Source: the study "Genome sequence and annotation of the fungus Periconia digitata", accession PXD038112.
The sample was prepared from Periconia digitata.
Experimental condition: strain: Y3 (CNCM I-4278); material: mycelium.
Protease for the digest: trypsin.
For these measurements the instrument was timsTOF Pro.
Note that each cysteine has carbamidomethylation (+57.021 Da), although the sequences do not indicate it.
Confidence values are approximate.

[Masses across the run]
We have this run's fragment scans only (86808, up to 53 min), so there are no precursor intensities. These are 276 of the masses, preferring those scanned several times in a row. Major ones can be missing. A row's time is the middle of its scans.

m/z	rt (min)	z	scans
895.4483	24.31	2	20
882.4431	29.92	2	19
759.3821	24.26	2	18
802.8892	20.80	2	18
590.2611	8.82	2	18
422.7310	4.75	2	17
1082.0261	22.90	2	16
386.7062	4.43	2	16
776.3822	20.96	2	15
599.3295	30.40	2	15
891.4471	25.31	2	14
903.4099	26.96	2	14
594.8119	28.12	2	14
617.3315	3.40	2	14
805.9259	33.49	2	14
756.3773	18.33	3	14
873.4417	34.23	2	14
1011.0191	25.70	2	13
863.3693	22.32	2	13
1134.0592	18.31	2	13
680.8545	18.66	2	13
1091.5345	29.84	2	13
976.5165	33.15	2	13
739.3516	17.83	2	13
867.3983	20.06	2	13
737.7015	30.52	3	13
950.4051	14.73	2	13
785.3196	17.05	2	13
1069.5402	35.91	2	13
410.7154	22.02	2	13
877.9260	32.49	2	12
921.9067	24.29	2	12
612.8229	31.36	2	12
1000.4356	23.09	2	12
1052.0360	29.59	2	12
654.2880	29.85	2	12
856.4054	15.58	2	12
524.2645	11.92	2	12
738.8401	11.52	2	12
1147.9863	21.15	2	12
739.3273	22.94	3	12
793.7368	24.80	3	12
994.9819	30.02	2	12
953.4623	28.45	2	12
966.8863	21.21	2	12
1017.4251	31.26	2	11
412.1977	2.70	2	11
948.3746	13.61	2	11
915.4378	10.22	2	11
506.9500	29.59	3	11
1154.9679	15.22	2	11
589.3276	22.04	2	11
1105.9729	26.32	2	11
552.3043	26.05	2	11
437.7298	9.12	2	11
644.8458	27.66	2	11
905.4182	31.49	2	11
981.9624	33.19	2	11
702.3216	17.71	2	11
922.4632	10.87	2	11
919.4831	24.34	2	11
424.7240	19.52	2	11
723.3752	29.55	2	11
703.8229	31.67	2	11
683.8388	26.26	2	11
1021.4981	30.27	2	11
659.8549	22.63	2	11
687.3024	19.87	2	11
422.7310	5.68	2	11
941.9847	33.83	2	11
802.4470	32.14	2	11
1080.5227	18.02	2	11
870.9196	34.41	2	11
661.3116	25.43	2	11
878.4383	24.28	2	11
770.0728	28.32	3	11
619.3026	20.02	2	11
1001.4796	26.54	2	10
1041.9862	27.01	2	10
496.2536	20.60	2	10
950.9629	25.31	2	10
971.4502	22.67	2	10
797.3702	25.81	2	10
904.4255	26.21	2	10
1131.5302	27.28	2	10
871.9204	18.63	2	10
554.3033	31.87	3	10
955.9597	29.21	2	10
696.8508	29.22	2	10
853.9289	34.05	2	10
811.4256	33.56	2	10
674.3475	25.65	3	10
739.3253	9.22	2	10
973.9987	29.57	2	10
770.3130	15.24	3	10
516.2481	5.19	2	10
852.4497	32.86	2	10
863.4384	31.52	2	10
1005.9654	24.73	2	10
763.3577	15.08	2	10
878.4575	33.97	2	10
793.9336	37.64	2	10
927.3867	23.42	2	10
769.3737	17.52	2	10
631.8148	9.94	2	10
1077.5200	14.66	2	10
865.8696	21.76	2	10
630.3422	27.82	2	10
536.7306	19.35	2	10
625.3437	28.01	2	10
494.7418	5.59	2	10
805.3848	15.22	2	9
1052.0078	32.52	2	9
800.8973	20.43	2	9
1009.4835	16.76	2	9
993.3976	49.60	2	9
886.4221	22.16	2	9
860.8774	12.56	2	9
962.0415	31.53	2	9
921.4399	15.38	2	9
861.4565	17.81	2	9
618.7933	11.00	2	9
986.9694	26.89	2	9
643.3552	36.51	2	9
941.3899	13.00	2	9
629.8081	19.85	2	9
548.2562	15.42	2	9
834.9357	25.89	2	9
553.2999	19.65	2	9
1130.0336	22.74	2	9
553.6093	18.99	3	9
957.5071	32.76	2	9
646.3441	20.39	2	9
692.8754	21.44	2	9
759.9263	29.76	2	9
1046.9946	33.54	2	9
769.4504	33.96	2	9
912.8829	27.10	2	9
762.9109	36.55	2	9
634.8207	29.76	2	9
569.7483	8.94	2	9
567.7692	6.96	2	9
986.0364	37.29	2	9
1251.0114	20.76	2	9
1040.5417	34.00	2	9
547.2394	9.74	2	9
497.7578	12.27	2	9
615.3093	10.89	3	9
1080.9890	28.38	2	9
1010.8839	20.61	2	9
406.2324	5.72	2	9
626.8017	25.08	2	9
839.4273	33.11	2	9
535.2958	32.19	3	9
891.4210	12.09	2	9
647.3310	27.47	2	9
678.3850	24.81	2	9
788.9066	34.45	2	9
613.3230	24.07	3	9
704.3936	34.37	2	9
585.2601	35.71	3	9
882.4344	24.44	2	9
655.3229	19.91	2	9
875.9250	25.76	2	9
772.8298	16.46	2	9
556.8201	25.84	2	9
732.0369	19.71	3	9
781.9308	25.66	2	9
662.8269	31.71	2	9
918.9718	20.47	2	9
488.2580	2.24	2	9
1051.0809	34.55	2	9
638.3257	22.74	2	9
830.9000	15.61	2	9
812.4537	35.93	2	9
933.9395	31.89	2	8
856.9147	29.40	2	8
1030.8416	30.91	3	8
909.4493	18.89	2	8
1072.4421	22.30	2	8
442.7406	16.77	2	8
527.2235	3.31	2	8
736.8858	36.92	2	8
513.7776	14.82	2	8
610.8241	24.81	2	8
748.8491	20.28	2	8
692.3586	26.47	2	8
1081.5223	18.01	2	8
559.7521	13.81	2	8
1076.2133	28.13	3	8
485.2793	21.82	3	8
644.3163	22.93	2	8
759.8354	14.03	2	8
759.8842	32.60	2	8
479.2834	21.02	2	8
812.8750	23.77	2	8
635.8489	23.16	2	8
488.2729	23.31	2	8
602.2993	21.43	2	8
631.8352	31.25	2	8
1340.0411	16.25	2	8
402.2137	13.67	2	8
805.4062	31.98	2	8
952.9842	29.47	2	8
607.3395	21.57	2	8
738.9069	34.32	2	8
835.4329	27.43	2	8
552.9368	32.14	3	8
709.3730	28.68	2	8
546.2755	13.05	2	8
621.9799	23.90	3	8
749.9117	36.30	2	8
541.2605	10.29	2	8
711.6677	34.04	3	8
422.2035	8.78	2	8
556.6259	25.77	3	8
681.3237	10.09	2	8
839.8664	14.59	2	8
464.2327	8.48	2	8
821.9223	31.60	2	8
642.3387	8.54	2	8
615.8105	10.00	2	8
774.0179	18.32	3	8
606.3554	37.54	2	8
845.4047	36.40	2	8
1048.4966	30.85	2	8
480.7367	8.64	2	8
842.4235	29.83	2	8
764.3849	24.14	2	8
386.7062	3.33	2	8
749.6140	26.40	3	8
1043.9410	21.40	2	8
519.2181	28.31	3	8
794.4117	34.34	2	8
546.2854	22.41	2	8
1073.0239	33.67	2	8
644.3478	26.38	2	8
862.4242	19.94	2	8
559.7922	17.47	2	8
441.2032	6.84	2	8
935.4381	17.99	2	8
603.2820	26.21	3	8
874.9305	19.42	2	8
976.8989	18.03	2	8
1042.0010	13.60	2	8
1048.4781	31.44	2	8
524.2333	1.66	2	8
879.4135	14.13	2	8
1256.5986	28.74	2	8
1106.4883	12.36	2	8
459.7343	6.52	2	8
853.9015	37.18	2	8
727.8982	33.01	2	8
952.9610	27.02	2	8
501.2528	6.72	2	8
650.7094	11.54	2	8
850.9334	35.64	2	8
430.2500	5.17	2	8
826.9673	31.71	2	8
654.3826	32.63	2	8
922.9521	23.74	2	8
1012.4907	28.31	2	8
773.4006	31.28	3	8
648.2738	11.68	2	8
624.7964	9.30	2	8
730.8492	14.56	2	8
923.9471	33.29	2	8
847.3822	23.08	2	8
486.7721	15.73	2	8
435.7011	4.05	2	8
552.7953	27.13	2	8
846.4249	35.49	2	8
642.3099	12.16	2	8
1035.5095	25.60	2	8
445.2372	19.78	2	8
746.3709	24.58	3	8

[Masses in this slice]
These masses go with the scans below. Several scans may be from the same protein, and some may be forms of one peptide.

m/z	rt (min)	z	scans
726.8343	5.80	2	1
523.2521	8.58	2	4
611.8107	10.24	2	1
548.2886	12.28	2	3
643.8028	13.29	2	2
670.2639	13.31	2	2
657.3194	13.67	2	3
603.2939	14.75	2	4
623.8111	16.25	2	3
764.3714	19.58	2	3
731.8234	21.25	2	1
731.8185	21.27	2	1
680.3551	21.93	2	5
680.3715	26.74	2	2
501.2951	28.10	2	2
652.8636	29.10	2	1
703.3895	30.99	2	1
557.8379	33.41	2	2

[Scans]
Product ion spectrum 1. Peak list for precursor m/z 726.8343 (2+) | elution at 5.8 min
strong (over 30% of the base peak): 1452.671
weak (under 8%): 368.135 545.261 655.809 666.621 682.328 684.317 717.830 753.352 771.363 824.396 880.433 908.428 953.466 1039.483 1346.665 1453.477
Peaks accounted for: 545.261 y5+ | 655.809 y13++ | 682.328 y6+ | 717.830 precursor-H2O++ | 753.352 y7+ | 771.363 b9+ | 824.396 y8+ | 908.428 b10+ | 1039.483 y10+ | 1452.671 precursor+
Candidate sequences: {"AAGDVSQAAHPEGSR": 0.90}
From: Uncharacterized protein (PDIGIT_LOCUS14105, A0A9W4USZ3)

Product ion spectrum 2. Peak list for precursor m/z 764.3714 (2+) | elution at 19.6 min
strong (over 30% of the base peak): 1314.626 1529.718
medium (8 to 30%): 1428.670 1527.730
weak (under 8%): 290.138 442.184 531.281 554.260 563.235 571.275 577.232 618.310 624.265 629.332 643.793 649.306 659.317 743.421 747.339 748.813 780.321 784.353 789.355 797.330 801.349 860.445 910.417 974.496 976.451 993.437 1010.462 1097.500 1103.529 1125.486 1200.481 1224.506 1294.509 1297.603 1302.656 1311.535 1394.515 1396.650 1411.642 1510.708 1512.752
Peaks accounted for: 531.281 y4+ | 554.260 b5+ | 618.310 y5+ | 649.306 y11-NH3++ | 780.321 b7-NH3+ | 797.330 b7+ | 860.445 y7+ | 910.417 b8+ | 974.496 y8+ | 1103.529 y9+ | 1297.603 y11-NH3+ | 1314.626 y11+ | 1411.642 y12-NH3+ | 1428.670 y12+ | 1527.730 precursor+
Candidate sequences: {"VNPNENELSQIDR": 0.99}
From: Uncharacterized protein (PDIGIT_LOCUS14105, A0A9W4USZ3)

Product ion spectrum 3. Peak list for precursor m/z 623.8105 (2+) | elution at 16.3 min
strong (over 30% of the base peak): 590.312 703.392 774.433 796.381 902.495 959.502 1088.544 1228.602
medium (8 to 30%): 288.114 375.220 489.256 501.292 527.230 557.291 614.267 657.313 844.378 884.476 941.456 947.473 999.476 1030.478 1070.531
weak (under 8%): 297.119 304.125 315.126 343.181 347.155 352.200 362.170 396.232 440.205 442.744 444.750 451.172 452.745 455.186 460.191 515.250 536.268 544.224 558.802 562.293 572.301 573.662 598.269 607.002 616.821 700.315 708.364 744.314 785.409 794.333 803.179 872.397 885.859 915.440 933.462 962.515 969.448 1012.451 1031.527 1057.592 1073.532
Peaks accounted for: 288.114 b3+ | 297.119 int EGQ-H2O | 315.126 int EGQ | 352.200 y6++ | 375.220 y3+ | 442.744 y8-H2O++ | 455.186 b5-H2O+ | 489.256 y4+ | 536.268 y10-NH3++ | 544.224 b6+ | 572.301 y5-H2O+ | 590.312 y5+ | 657.313 b7+ | 703.392 y6+ | 774.433 y7+ | 872.397 b9+ | 884.476 y8-H2O+ | 902.495 y8+ | 959.502 y9+ | 1070.531 y10-H2O+ | 1088.544 y10+
Candidate sequences: {"SAEGQALTNDLK": 0.99}
From: Uncharacterized protein (PDIGIT_LOCUS14105, A0A9W4USZ3)

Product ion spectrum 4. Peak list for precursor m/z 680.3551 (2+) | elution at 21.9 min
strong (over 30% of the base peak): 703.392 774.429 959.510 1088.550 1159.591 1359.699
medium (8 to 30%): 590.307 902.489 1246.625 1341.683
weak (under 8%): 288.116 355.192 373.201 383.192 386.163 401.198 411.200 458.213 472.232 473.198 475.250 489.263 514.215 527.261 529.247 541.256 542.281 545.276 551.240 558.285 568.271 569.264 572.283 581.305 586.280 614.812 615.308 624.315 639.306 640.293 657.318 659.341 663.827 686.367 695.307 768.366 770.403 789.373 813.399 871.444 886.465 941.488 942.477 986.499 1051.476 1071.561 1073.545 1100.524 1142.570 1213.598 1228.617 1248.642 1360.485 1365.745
Relative to scan 3, the neutral mass is about 113.09 Da heavier. The peaks in common include scan 3's y4+, y5+, y6+, y7+, y8+, y9+ and y10+. Shifted by that mass: scan 3's b3+ to 401.198 (b4+ here), b6+ to 657.318 (b7+ here), b7+ to 770.403 (b8+ here).
Peaks accounted for: 288.116 int SAE | 383.192 b4-H2O+ | 386.163 int AEGQ | 401.198 b4+ | 472.232 y4-NH3+ | 489.263 y4+ | 558.285 a6+ | 568.271 b6-H2O+ | 586.280 b6+ | 590.307 y5+ | 614.812 y12-H2O++ | 615.308 y12-NH3++ | 639.306 b7-H2O+ | 640.293 b7-NH3+ | 657.318 b7+ | 686.367 y6-NH3+ | 703.392 y6+ | 770.403 b8+ | 774.429 y7+ | 871.444 b9+ | 902.489 y8+ | 941.488 y9-H2O+ | 942.477 y9-NH3+ | 959.510 y9+ | 1088.550 y10+ | 1100.524 b11+ | 1142.570 y11-NH3+ | 1159.591 y11+ | 1213.598 b12+ | 1228.617 y12-H2O+ | 1246.625 y12+ | 1359.699 precursor+
Candidate sequences: {"LSAEGQALTNDLK": 0.99}
From: Uncharacterized protein (PDIGIT_LOCUS14105, A0A9W4USZ3)

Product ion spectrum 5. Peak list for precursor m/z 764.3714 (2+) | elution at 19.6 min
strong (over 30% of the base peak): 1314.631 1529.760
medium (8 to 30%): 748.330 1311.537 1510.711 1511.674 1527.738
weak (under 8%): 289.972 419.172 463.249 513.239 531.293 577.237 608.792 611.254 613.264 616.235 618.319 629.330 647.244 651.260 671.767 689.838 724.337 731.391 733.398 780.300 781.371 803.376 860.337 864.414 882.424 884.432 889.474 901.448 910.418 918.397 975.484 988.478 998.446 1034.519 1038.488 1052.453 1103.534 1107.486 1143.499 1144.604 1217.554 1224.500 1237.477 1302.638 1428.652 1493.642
The same precursor as scan 2 and at about the same time. The peaks in common include that scan's b8+, y4+, y5+, y9+, y11+ and y12+.
Peaks accounted for: 531.293 y4+ | 618.319 y5+ | 651.260 b6-NH3+ | 731.391 y6+ | 780.300 b7-NH3+ | 882.424 a8+ | 910.418 b8+ | 1103.534 y9+ | 1107.486 b10-H2O+ | 1217.554 y10+ | 1314.631 y11+ | 1428.652 y12+ | 1527.738 precursor+
Candidate sequences: {"VNPNENELSQIDR": 0.99}
From: Uncharacterized protein (PDIGIT_LOCUS14105, A0A9W4USZ3)

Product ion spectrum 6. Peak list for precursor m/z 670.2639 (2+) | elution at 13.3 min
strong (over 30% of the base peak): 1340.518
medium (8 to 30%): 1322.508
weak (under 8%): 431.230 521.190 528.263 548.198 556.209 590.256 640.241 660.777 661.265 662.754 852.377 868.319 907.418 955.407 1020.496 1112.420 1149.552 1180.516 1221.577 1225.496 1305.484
Peaks accounted for: 431.230 y4+ | 528.263 y5-NH3+ | 556.209 y11++ | 661.265 precursor-H2O++
Candidate sequences: {"DIAGDAAQNAANR with an iron(III) ion in place of three protons (+52.911 Da); the site is not settled": 0.40, "another sequence or form": 0.60}
From: Uncharacterized protein (PDIGIT_LOCUS14105, A0A9W4USZ3), if the peptide is right

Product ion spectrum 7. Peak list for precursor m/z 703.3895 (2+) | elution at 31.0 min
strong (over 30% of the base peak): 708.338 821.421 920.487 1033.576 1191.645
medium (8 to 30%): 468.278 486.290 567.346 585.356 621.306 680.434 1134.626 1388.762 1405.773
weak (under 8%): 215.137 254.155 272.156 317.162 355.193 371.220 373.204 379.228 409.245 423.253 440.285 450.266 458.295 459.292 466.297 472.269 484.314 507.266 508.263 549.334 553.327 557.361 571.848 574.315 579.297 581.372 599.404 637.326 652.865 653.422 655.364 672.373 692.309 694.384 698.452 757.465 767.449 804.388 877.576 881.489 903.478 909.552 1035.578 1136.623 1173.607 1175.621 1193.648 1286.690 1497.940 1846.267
Peaks accounted for: 215.137 b2+ | 272.156 b3+ | 355.193 b4-H2O+ | 373.204 b4+ | 458.295 a5+ | 468.278 b5-H2O+ | 486.290 b5+ | 507.266 y4+ | 557.361 a6+ | 567.346 b6-H2O+ | 585.356 b6+ | 621.306 y5+ | 652.865 y12++ | 680.434 b7-H2O+ | 694.384 precursor-H2O++ | 698.452 b7+ | 708.338 y6+ | 767.449 b8-H2O+ | 804.388 y7-NH3+ | 821.421 y7+ | 881.489 b9-H2O+ | 903.478 y8-NH3+ | 920.487 y8+ | 1033.576 y9+ | 1134.626 y10+ | 1191.645 y11+ | 1286.690 y12-H2O+ | 1405.773 precursor+
Candidate sequences: {"TLGTLVLSNGQFR": 0.99}
From: Uncharacterized protein (PDIGIT_LOCUS14105, A0A9W4USZ3)

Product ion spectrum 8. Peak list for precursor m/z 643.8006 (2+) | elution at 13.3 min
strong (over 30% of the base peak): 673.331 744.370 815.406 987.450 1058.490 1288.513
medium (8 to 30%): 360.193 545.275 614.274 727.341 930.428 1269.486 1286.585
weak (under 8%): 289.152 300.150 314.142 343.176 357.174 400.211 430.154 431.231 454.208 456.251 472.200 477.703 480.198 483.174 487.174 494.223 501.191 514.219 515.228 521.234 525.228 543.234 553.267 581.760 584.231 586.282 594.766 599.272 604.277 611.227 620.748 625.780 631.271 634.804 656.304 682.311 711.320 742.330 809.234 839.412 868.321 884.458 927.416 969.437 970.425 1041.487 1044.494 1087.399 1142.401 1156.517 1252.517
Peaks accounted for: 300.150 b3+ | 314.142 int AQN | 357.174 b4+ | 360.193 y3+ | 431.231 y4+ | 472.200 b5+ | 494.223 y10++ | 521.234 y11-NH3++ | 525.228 b6-H2O+ | 543.234 b6+ | 545.275 y5+ | 586.282 y12++ | 614.274 b7+ | 634.804 precursor-H2O++ | 656.304 y6-NH3+ | 673.331 y6+ | 727.341 y7-NH3+ | 742.330 b8+ | 744.370 y7+ | 815.406 y8+ | 927.416 b10+ | 930.428 y9+ | 969.437 y10-H2O+ | 970.425 y10-NH3+ | 987.450 y10+ | 1058.490 y11+
Candidate sequences: {"DIAGDAAQNAANR": 0.99}
From: Uncharacterized protein (PDIGIT_LOCUS14105, A0A9W4USZ3)

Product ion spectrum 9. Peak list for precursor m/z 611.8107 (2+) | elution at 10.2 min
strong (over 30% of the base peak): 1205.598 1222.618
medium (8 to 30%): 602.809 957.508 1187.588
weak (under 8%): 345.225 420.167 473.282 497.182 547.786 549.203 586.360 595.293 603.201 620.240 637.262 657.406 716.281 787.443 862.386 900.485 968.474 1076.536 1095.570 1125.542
Peaks accounted for: 345.225 y3+ | 420.167 b4-NH3+ | 473.282 y4+ | 547.786 y10++ | 549.203 b5-NH3+ | 586.360 y5+ | 602.809 precursor-H2O++ | 620.240 b6-NH3+ | 637.262 b6+ | 657.406 y6+ | 900.485 y8+ | 957.508 y9+ | 1222.618 precursor+
Candidate sequences: {"QHGNEALQGLR": 0.99}
From: Uncharacterized protein (PDIGIT_LOCUS14105, A0A9W4USZ3)

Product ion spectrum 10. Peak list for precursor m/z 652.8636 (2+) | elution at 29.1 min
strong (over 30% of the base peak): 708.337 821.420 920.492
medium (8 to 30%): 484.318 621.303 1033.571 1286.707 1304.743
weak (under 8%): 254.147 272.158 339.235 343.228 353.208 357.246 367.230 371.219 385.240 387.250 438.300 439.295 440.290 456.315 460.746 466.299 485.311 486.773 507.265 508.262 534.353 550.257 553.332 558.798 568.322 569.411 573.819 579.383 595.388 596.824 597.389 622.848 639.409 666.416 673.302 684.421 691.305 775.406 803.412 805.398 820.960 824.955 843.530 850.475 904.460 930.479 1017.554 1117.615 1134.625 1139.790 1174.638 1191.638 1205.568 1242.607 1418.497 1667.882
Relative to scan 7, the neutral mass is about 101.05 Da lighter. The peaks in common include scan 7's y4+, y5+, y6+, y7+, y8+, y9+, y10+ and y11+. Shifted by that mass: that scan's b4+ to 272.158 (b3+ here), b5+ to 385.240 (b4+ here), b7+ to 597.389 (b6+ here).
Peaks accounted for: 254.147 b3-H2O+ | 272.158 b3+ | 357.246 a4+ | 367.230 b4-H2O+ | 385.240 b4+ | 456.315 a5+ | 460.746 y8++ | 466.299 b5-H2O+ | 484.318 b5+ | 507.265 y4+ | 558.798 y10-H2O++ | 579.383 b6-H2O+ | 597.389 b6+ | 621.303 y5+ | 666.416 b7-H2O+ | 684.421 b7+ | 691.305 y6-NH3+ | 708.337 y6+ | 803.412 y7-H2O+ | 821.420 y7+ | 920.492 y8+ | 1033.571 y9+ | 1117.615 y10-NH3+ | 1134.625 y10+ | 1174.638 y11-NH3+ | 1191.638 y11+
Candidate sequences: {"LGTLVLSNGQFR": 0.99}
From: Uncharacterized protein (PDIGIT_LOCUS14105, A0A9W4USZ3)

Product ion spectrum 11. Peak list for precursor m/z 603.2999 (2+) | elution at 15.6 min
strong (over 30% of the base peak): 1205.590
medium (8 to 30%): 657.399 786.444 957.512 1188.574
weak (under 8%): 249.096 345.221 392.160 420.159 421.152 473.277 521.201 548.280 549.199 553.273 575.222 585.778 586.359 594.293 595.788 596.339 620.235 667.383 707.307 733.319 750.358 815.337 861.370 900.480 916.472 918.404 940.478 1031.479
Compared with scan 9, the neutral mass is about 17.02 Da lighter. The peaks in common include scan 9's y3+, y4+, y5+, y6+, y8+ and y9+. Moved by the same mass: scan 9's b6+ to 620.235.
Peaks accounted for: 249.096 b2+ | 345.221 y3+ | 420.159 b4+ | 473.277 y4+ | 521.201 a5+ | 549.199 b5+ | 586.359 y5+ | 594.293 precursor-H2O++ | 620.235 b6+ | 657.399 y6+ | 733.319 b7+ | 786.444 y7+ | 861.370 b8+ | 900.480 y8+ | 918.404 b9+ | 940.478 y9-NH3+ | 957.512 y9+ | 1031.479 b10+ | 1205.590 precursor+
Candidate sequences: {"(pyro)-QHGNEALQGLR": 0.99}
From: Uncharacterized protein (PDIGIT_LOCUS14105, A0A9W4USZ3)

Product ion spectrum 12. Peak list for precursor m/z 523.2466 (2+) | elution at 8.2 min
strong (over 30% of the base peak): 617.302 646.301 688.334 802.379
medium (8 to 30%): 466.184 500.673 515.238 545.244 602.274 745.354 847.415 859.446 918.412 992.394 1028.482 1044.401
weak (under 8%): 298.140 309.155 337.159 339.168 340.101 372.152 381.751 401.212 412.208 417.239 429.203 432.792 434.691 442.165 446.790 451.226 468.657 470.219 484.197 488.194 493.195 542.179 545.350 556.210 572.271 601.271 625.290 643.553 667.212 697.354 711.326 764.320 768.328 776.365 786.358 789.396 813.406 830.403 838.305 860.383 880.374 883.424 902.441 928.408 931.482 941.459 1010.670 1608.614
Peaks accounted for: 309.155 y5++ | 401.212 a5+ | 429.203 b5+ | 451.226 y8++ | 617.302 y5+ | 688.334 y6+ | 802.379 y7+
Candidate sequences: {"SGVNAPMNQK": 0.50, "another sequence or form": 0.50}
From: Uncharacterized protein (PDIGIT_LOCUS14105, A0A9W4USZ3), if the peptide is right

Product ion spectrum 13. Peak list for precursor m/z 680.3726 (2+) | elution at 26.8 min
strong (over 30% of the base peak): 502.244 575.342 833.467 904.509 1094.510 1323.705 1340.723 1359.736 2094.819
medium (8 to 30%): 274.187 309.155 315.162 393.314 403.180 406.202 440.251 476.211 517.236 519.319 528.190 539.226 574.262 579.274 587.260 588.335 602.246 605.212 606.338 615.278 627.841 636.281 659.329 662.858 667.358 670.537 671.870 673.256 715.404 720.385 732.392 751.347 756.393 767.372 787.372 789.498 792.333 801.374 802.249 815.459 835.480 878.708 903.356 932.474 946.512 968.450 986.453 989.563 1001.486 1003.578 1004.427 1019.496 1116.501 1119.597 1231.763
Peaks accounted for: 519.319 y5+ | 588.335 y6-H2O+ | 606.338 y6+ | 671.870 precursor-NH3++ | 720.385 y7+ | 815.459 y8-H2O+ | 833.467 y8+ | 904.509 y9+ | 1003.578 y10+ | 1359.736 precursor+
Candidate sequences: {"QIDVALNSTLASK": 0.95}
From: Uncharacterized protein (PDIGIT_LOCUS14105, A0A9W4USZ3)

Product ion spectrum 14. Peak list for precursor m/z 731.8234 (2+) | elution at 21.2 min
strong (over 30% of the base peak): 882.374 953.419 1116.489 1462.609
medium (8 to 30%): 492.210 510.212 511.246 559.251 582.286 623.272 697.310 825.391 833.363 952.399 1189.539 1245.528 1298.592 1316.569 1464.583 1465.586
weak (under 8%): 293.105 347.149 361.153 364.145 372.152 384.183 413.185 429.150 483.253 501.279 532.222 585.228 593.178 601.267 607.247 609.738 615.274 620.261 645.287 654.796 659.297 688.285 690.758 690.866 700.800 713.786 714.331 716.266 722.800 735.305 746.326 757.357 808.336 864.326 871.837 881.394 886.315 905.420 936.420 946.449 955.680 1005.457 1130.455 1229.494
Peaks accounted for: 347.149 y3+ | 364.145 int AYE | 483.253 a5+ | 492.210 y4-H2O+ | 510.212 y4+ | 511.246 b5+ | 582.286 b6+ | 620.261 y6-H2O+ | 697.310 b7+ | 808.336 b8-NH3+ | 864.326 y8-NH3+ | 882.374 b9+ | 952.399 y9+ | 953.419 b10+ | 1116.489 b11+ | 1245.528 b12+ | 1316.569 b13+
Candidate sequences: {"DPAQVADQGAYEAQ": 0.98}
From: Uncharacterized protein (PDIGIT_LOCUS14105, A0A9W4USZ3)

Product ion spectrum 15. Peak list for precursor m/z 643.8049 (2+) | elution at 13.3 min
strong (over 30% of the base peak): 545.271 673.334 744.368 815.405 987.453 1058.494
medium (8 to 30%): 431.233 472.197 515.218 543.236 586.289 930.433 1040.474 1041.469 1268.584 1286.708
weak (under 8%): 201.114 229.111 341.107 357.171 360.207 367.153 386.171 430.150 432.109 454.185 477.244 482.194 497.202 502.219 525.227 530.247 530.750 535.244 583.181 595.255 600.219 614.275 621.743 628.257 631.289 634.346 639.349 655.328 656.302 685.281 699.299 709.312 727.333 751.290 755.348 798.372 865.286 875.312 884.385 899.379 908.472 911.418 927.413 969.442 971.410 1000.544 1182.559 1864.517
Same precursor as scan 8 and at about the same time. The peaks in common include scan 8's y5+, y6+, y7+, y8+, y9+, y10+, y11+ and y12++.
Peaks accounted for: 357.171 b4+ | 431.233 y4+ | 454.185 b5-H2O+ | 472.197 b5+ | 525.227 b6-H2O+ | 543.236 b6+ | 545.271 y5+ | 586.289 y12++ | 614.275 b7+ | 656.302 y6-NH3+ | 673.334 y6+ | 727.333 y7-NH3+ | 744.368 y7+ | 798.372 y8-NH3+ | 815.405 y8+ | 927.413 b10+ | 930.433 y9+ | 969.442 y10-H2O+ | 987.453 y10+ | 1040.474 y11-H2O+ | 1041.469 y11-NH3+ | 1058.494 y11+
Candidate sequences: {"DIAGDAAQNAANR": 0.99}
From: Uncharacterized protein (PDIGIT_LOCUS14105, A0A9W4USZ3)

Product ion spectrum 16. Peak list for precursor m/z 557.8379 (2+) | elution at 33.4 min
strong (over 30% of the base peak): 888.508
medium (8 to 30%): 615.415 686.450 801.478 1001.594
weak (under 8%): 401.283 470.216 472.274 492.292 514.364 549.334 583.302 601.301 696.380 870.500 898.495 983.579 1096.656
Peaks accounted for: 401.283 y3+ | 492.292 y9-H2O++ | 514.364 y4+ | 549.334 precursor-NH3++ | 583.302 b6-H2O+ | 615.415 y5+ | 686.450 y6+ | 696.380 b7-H2O+ | 801.478 y7+ | 870.500 y8-H2O+ | 888.508 y8+ | 983.579 y9-H2O+ | 1001.594 y9+
Candidate sequences: {"LLSDATILLR": 0.99}
From: Uncharacterized protein (PDIGIT_LOCUS14105, A0A9W4USZ3)

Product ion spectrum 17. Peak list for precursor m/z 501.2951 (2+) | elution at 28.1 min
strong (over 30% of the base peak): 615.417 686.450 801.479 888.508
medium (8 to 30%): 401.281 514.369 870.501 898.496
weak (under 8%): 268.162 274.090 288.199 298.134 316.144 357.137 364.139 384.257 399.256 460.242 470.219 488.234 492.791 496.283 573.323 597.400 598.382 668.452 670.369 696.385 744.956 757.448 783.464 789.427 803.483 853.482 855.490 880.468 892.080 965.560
Against scan 16, the neutral mass is about 113.09 Da lighter. Shared peaks include that scan's y3+, y4+, y5+, y6+, y7+ and y8+.
Peaks accounted for: 288.199 y2+ | 298.134 b3-H2O+ | 316.144 b3+ | 384.257 y3-NH3+ | 399.256 int ATIL | 401.281 y3+ | 470.219 b5-H2O+ | 488.234 b5+ | 492.791 precursor-NH3++ | 514.369 y4+ | 597.400 y5-H2O+ | 598.382 y5-NH3+ | 615.417 y5+ | 668.452 y6-H2O+ | 686.450 y6+ | 696.385 b7-H2O+ | 783.464 y7-H2O+ | 801.479 y7+ | 870.501 y8-H2O+ | 888.508 y8+
Candidate sequences: {"LSDATILLR": 0.99}
From: Uncharacterized protein (PDIGIT_LOCUS14105, A0A9W4USZ3)

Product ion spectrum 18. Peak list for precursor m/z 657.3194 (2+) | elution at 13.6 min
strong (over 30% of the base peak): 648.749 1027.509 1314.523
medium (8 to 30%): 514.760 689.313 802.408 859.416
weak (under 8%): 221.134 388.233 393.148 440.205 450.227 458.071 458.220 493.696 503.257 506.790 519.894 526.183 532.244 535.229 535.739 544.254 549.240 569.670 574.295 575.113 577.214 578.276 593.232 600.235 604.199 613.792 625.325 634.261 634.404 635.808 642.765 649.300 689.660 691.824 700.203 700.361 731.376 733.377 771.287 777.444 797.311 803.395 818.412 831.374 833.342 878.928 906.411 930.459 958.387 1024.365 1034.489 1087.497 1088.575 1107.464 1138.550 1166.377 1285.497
Peaks accounted for: 388.233 y4+ | 503.257 y5+ | 574.295 y6+ | 625.325 b7+ | 689.313 y7+ | 802.408 y8+ | 859.416 y9+ | 930.459 y10+ | 1027.509 y11+ | 1138.550 y12-NH3+
Candidate sequences: {"TGQPAGLDADAAAR": 0.99}
From: Uncharacterized protein (PDIGIT_LOCUS14105, A0A9W4USZ3)

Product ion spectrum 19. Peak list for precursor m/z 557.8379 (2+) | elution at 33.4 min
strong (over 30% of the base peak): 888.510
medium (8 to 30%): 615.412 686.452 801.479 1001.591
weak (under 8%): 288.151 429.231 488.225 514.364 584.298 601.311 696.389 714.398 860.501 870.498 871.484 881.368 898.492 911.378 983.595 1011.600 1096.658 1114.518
The same precursor as scan 16 and at about the same time. The peaks in common include that scan's y4+, y5+, y6+, y7+, y8+ and y9+.
Peaks accounted for: 429.231 b4+ | 514.364 y4+ | 601.311 b6+ | 615.412 y5+ | 686.452 y6+ | 696.389 b7-H2O+ | 714.398 b7+ | 801.479 y7+ | 870.498 y8-H2O+ | 871.484 y8-NH3+ | 888.510 y8+ | 983.595 y9-H2O+ | 1001.591 y9+
Candidate sequences: {"LLSDATILLR": 0.99}
From: Uncharacterized protein (PDIGIT_LOCUS14105, A0A9W4USZ3)

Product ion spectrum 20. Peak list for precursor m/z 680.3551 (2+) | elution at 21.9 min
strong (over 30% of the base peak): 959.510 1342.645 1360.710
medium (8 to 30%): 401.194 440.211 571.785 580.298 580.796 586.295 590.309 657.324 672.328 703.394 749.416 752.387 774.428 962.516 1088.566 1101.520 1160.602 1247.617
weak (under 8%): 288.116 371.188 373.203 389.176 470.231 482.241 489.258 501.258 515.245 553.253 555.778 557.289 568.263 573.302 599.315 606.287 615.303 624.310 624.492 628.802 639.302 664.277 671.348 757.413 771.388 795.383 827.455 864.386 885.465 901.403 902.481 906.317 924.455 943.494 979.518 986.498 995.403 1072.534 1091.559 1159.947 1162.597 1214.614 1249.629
Same precursor as scan 4 and at about the same time. Shared peaks include that scan's b7+, y4+, y5+, y6+, y7+, y8+, y9+ and y10+.
Peaks accounted for: 288.116 int SAE | 373.203 a4+ | 401.194 b4+ | 440.211 b5-H2O+ | 489.258 y4+ | 568.263 b6-H2O+ | 571.785 y11-NH3++ | 580.298 y11++ | 590.309 y5+ | 615.303 y12-NH3++ | 639.302 b7-H2O+ | 657.324 b7+ | 671.348 precursor-H2O++ | 703.394 y6+ | 752.387 b8-H2O+ | 757.413 y7-NH3+ | 774.428 y7+ | 885.465 y8-NH3+ | 902.481 y8+ | 959.510 y9+ | 1088.566 y10+
Candidate sequences: {"LSAEGQALTNDLK": 0.99}
From: Uncharacterized protein (PDIGIT_LOCUS14105, A0A9W4USZ3)

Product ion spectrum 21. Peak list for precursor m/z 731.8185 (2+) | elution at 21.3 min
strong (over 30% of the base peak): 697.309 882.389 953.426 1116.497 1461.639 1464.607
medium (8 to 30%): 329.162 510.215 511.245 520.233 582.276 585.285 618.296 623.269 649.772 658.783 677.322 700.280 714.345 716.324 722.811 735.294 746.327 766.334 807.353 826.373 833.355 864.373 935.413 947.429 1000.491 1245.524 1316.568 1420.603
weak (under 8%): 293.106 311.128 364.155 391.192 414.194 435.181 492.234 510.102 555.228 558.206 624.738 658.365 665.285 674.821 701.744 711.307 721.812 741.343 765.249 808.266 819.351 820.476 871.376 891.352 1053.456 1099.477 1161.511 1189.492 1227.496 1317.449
Same precursor as scan 14 and at about the same time. Shared peaks include scan 14's b5+, b7+, b9+, b10+, b11+, b12+, b13+ and y4+.
Peaks accounted for: 414.194 int QVAD | 435.181 int AYEA | 510.215 y4+ | 511.245 b5+ | 697.309 b7+ | 722.811 precursor-H2O++ | 766.334 y7+ | 807.353 b8-H2O+ | 864.373 b9-H2O+ | 882.389 b9+ | 935.413 b10-H2O+ | 953.426 b10+ | 1116.497 b11+ | 1161.511 y11-H2O+ | 1245.524 b12+ | 1316.568 b13+
Candidate sequences: {"DPAQVADQGAYEAQ": 0.98}
From: Uncharacterized protein (PDIGIT_LOCUS14105, A0A9W4USZ3)

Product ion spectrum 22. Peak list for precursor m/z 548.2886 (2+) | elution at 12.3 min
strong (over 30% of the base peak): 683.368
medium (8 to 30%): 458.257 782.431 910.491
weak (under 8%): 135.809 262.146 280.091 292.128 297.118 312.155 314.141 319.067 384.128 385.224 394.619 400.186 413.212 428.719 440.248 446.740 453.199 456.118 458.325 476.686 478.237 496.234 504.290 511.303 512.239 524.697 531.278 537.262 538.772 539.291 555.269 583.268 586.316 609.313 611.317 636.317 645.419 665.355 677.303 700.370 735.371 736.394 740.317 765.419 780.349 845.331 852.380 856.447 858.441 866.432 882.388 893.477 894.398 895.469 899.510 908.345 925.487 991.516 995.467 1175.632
Peaks accounted for: 297.118 b3-NH3+ | 312.155 int PVD | 314.141 b3+ | 413.212 b4+ | 440.248 y4-H2O+ | 446.740 y9-H2O++ | 458.257 y4+ | 537.262 int PGAPVD | 539.291 precursor-H2O++ | 586.316 y6+ | 665.355 y7-H2O+ | 683.368 y7+ | 735.371 b8+ | 765.419 y8-NH3+ | 782.431 y8+ | 893.477 y9-NH3+ | 910.491 y9+
Candidate sequences: {"NAQVPGAPVDK": 0.99}
From: Uncharacterized protein (PDIGIT_LOCUS14105, A0A9W4USZ3)

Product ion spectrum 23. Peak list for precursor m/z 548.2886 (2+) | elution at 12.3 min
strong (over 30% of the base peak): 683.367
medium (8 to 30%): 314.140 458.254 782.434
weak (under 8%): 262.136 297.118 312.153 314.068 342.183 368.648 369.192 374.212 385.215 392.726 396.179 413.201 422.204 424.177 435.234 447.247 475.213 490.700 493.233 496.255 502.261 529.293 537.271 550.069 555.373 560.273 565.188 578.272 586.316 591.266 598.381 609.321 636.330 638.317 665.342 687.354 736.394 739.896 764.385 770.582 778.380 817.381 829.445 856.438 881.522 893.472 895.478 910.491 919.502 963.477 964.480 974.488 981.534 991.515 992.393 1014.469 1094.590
Same precursor as scan 22 and at about the same time. Recurring here: that scan's b3+, y4+, y6+, y7+, y8+ and y9+.
Peaks accounted for: 262.136 y2+ | 297.118 b3-NH3+ | 312.153 int PVD | 314.140 b3+ | 342.183 y7++ | 396.179 b4-NH3+ | 447.247 y9-NH3++ | 458.254 y4+ | 493.233 b5-NH3+ | 529.293 y5+ | 586.316 y6+ | 638.317 b7+ | 683.367 y7+ | 782.434 y8+ | 893.472 y9-NH3+ | 910.491 y9+ | 981.534 y10+
Candidate sequences: {"NAQVPGAPVDK": 0.99}
From: Uncharacterized protein (PDIGIT_LOCUS14105, A0A9W4USZ3)

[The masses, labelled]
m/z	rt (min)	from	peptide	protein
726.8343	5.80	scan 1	AAGDVSQAAHPEGSR	Uncharacterized protein (A0A9W4USZ3)
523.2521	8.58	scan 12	SGVNAPMNQK (uncertain)	Uncharacterized protein (A0A9W4USZ3), if the peptide is right
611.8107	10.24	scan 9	QHGNEALQGLR	Uncharacterized protein (A0A9W4USZ3)
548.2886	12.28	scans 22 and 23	NAQVPGAPVDK	Uncharacterized protein (A0A9W4USZ3)
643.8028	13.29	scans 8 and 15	DIAGDAAQNAANR	Uncharacterized protein (A0A9W4USZ3)
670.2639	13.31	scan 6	DIAGDAAQNAANR + an iron(III) ion in place of three protons (+52.911 Da) (site open) (only a guess)	Uncharacterized protein (A0A9W4USZ3), if the peptide is right
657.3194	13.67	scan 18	TGQPAGLDADAAAR	Uncharacterized protein (A0A9W4USZ3)
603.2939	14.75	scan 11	(pyro)-QHGNEALQGLR	Uncharacterized protein (A0A9W4USZ3)
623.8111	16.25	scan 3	SAEGQALTNDLK	Uncharacterized protein (A0A9W4USZ3)
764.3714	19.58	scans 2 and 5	VNPNENELSQIDR	Uncharacterized protein (A0A9W4USZ3)
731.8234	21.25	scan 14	DPAQVADQGAYEAQ	Uncharacterized protein (A0A9W4USZ3)
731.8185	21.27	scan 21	DPAQVADQGAYEAQ	Uncharacterized protein (A0A9W4USZ3)
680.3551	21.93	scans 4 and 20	LSAEGQALTNDLK	Uncharacterized protein (A0A9W4USZ3)
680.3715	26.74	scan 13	QIDVALNSTLASK	Uncharacterized protein (A0A9W4USZ3)
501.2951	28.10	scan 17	LSDATILLR	Uncharacterized protein (A0A9W4USZ3)
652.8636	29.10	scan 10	LGTLVLSNGQFR	Uncharacterized protein (A0A9W4USZ3)
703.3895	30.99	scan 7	TLGTLVLSNGQFR	Uncharacterized protein (A0A9W4USZ3)
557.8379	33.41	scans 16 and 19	LLSDATILLR	Uncharacterized protein (A0A9W4USZ3)

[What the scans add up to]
- Scans 1, 2, 3, 4, 5, 7, 8, 9, 10, 11, 13, 14, 15, 16, 17, 18, 19, 20, 21, 22 and 23: 14 peptides of Uncharacterized protein (PDIGIT_LOCUS14105, A0A9W4USZ3). These scans cover residues 44-56, 65-77, 110-120, 125-148, 150-185 and 221-263 of its 900 residues. Scans 6 and 12 may belong here too.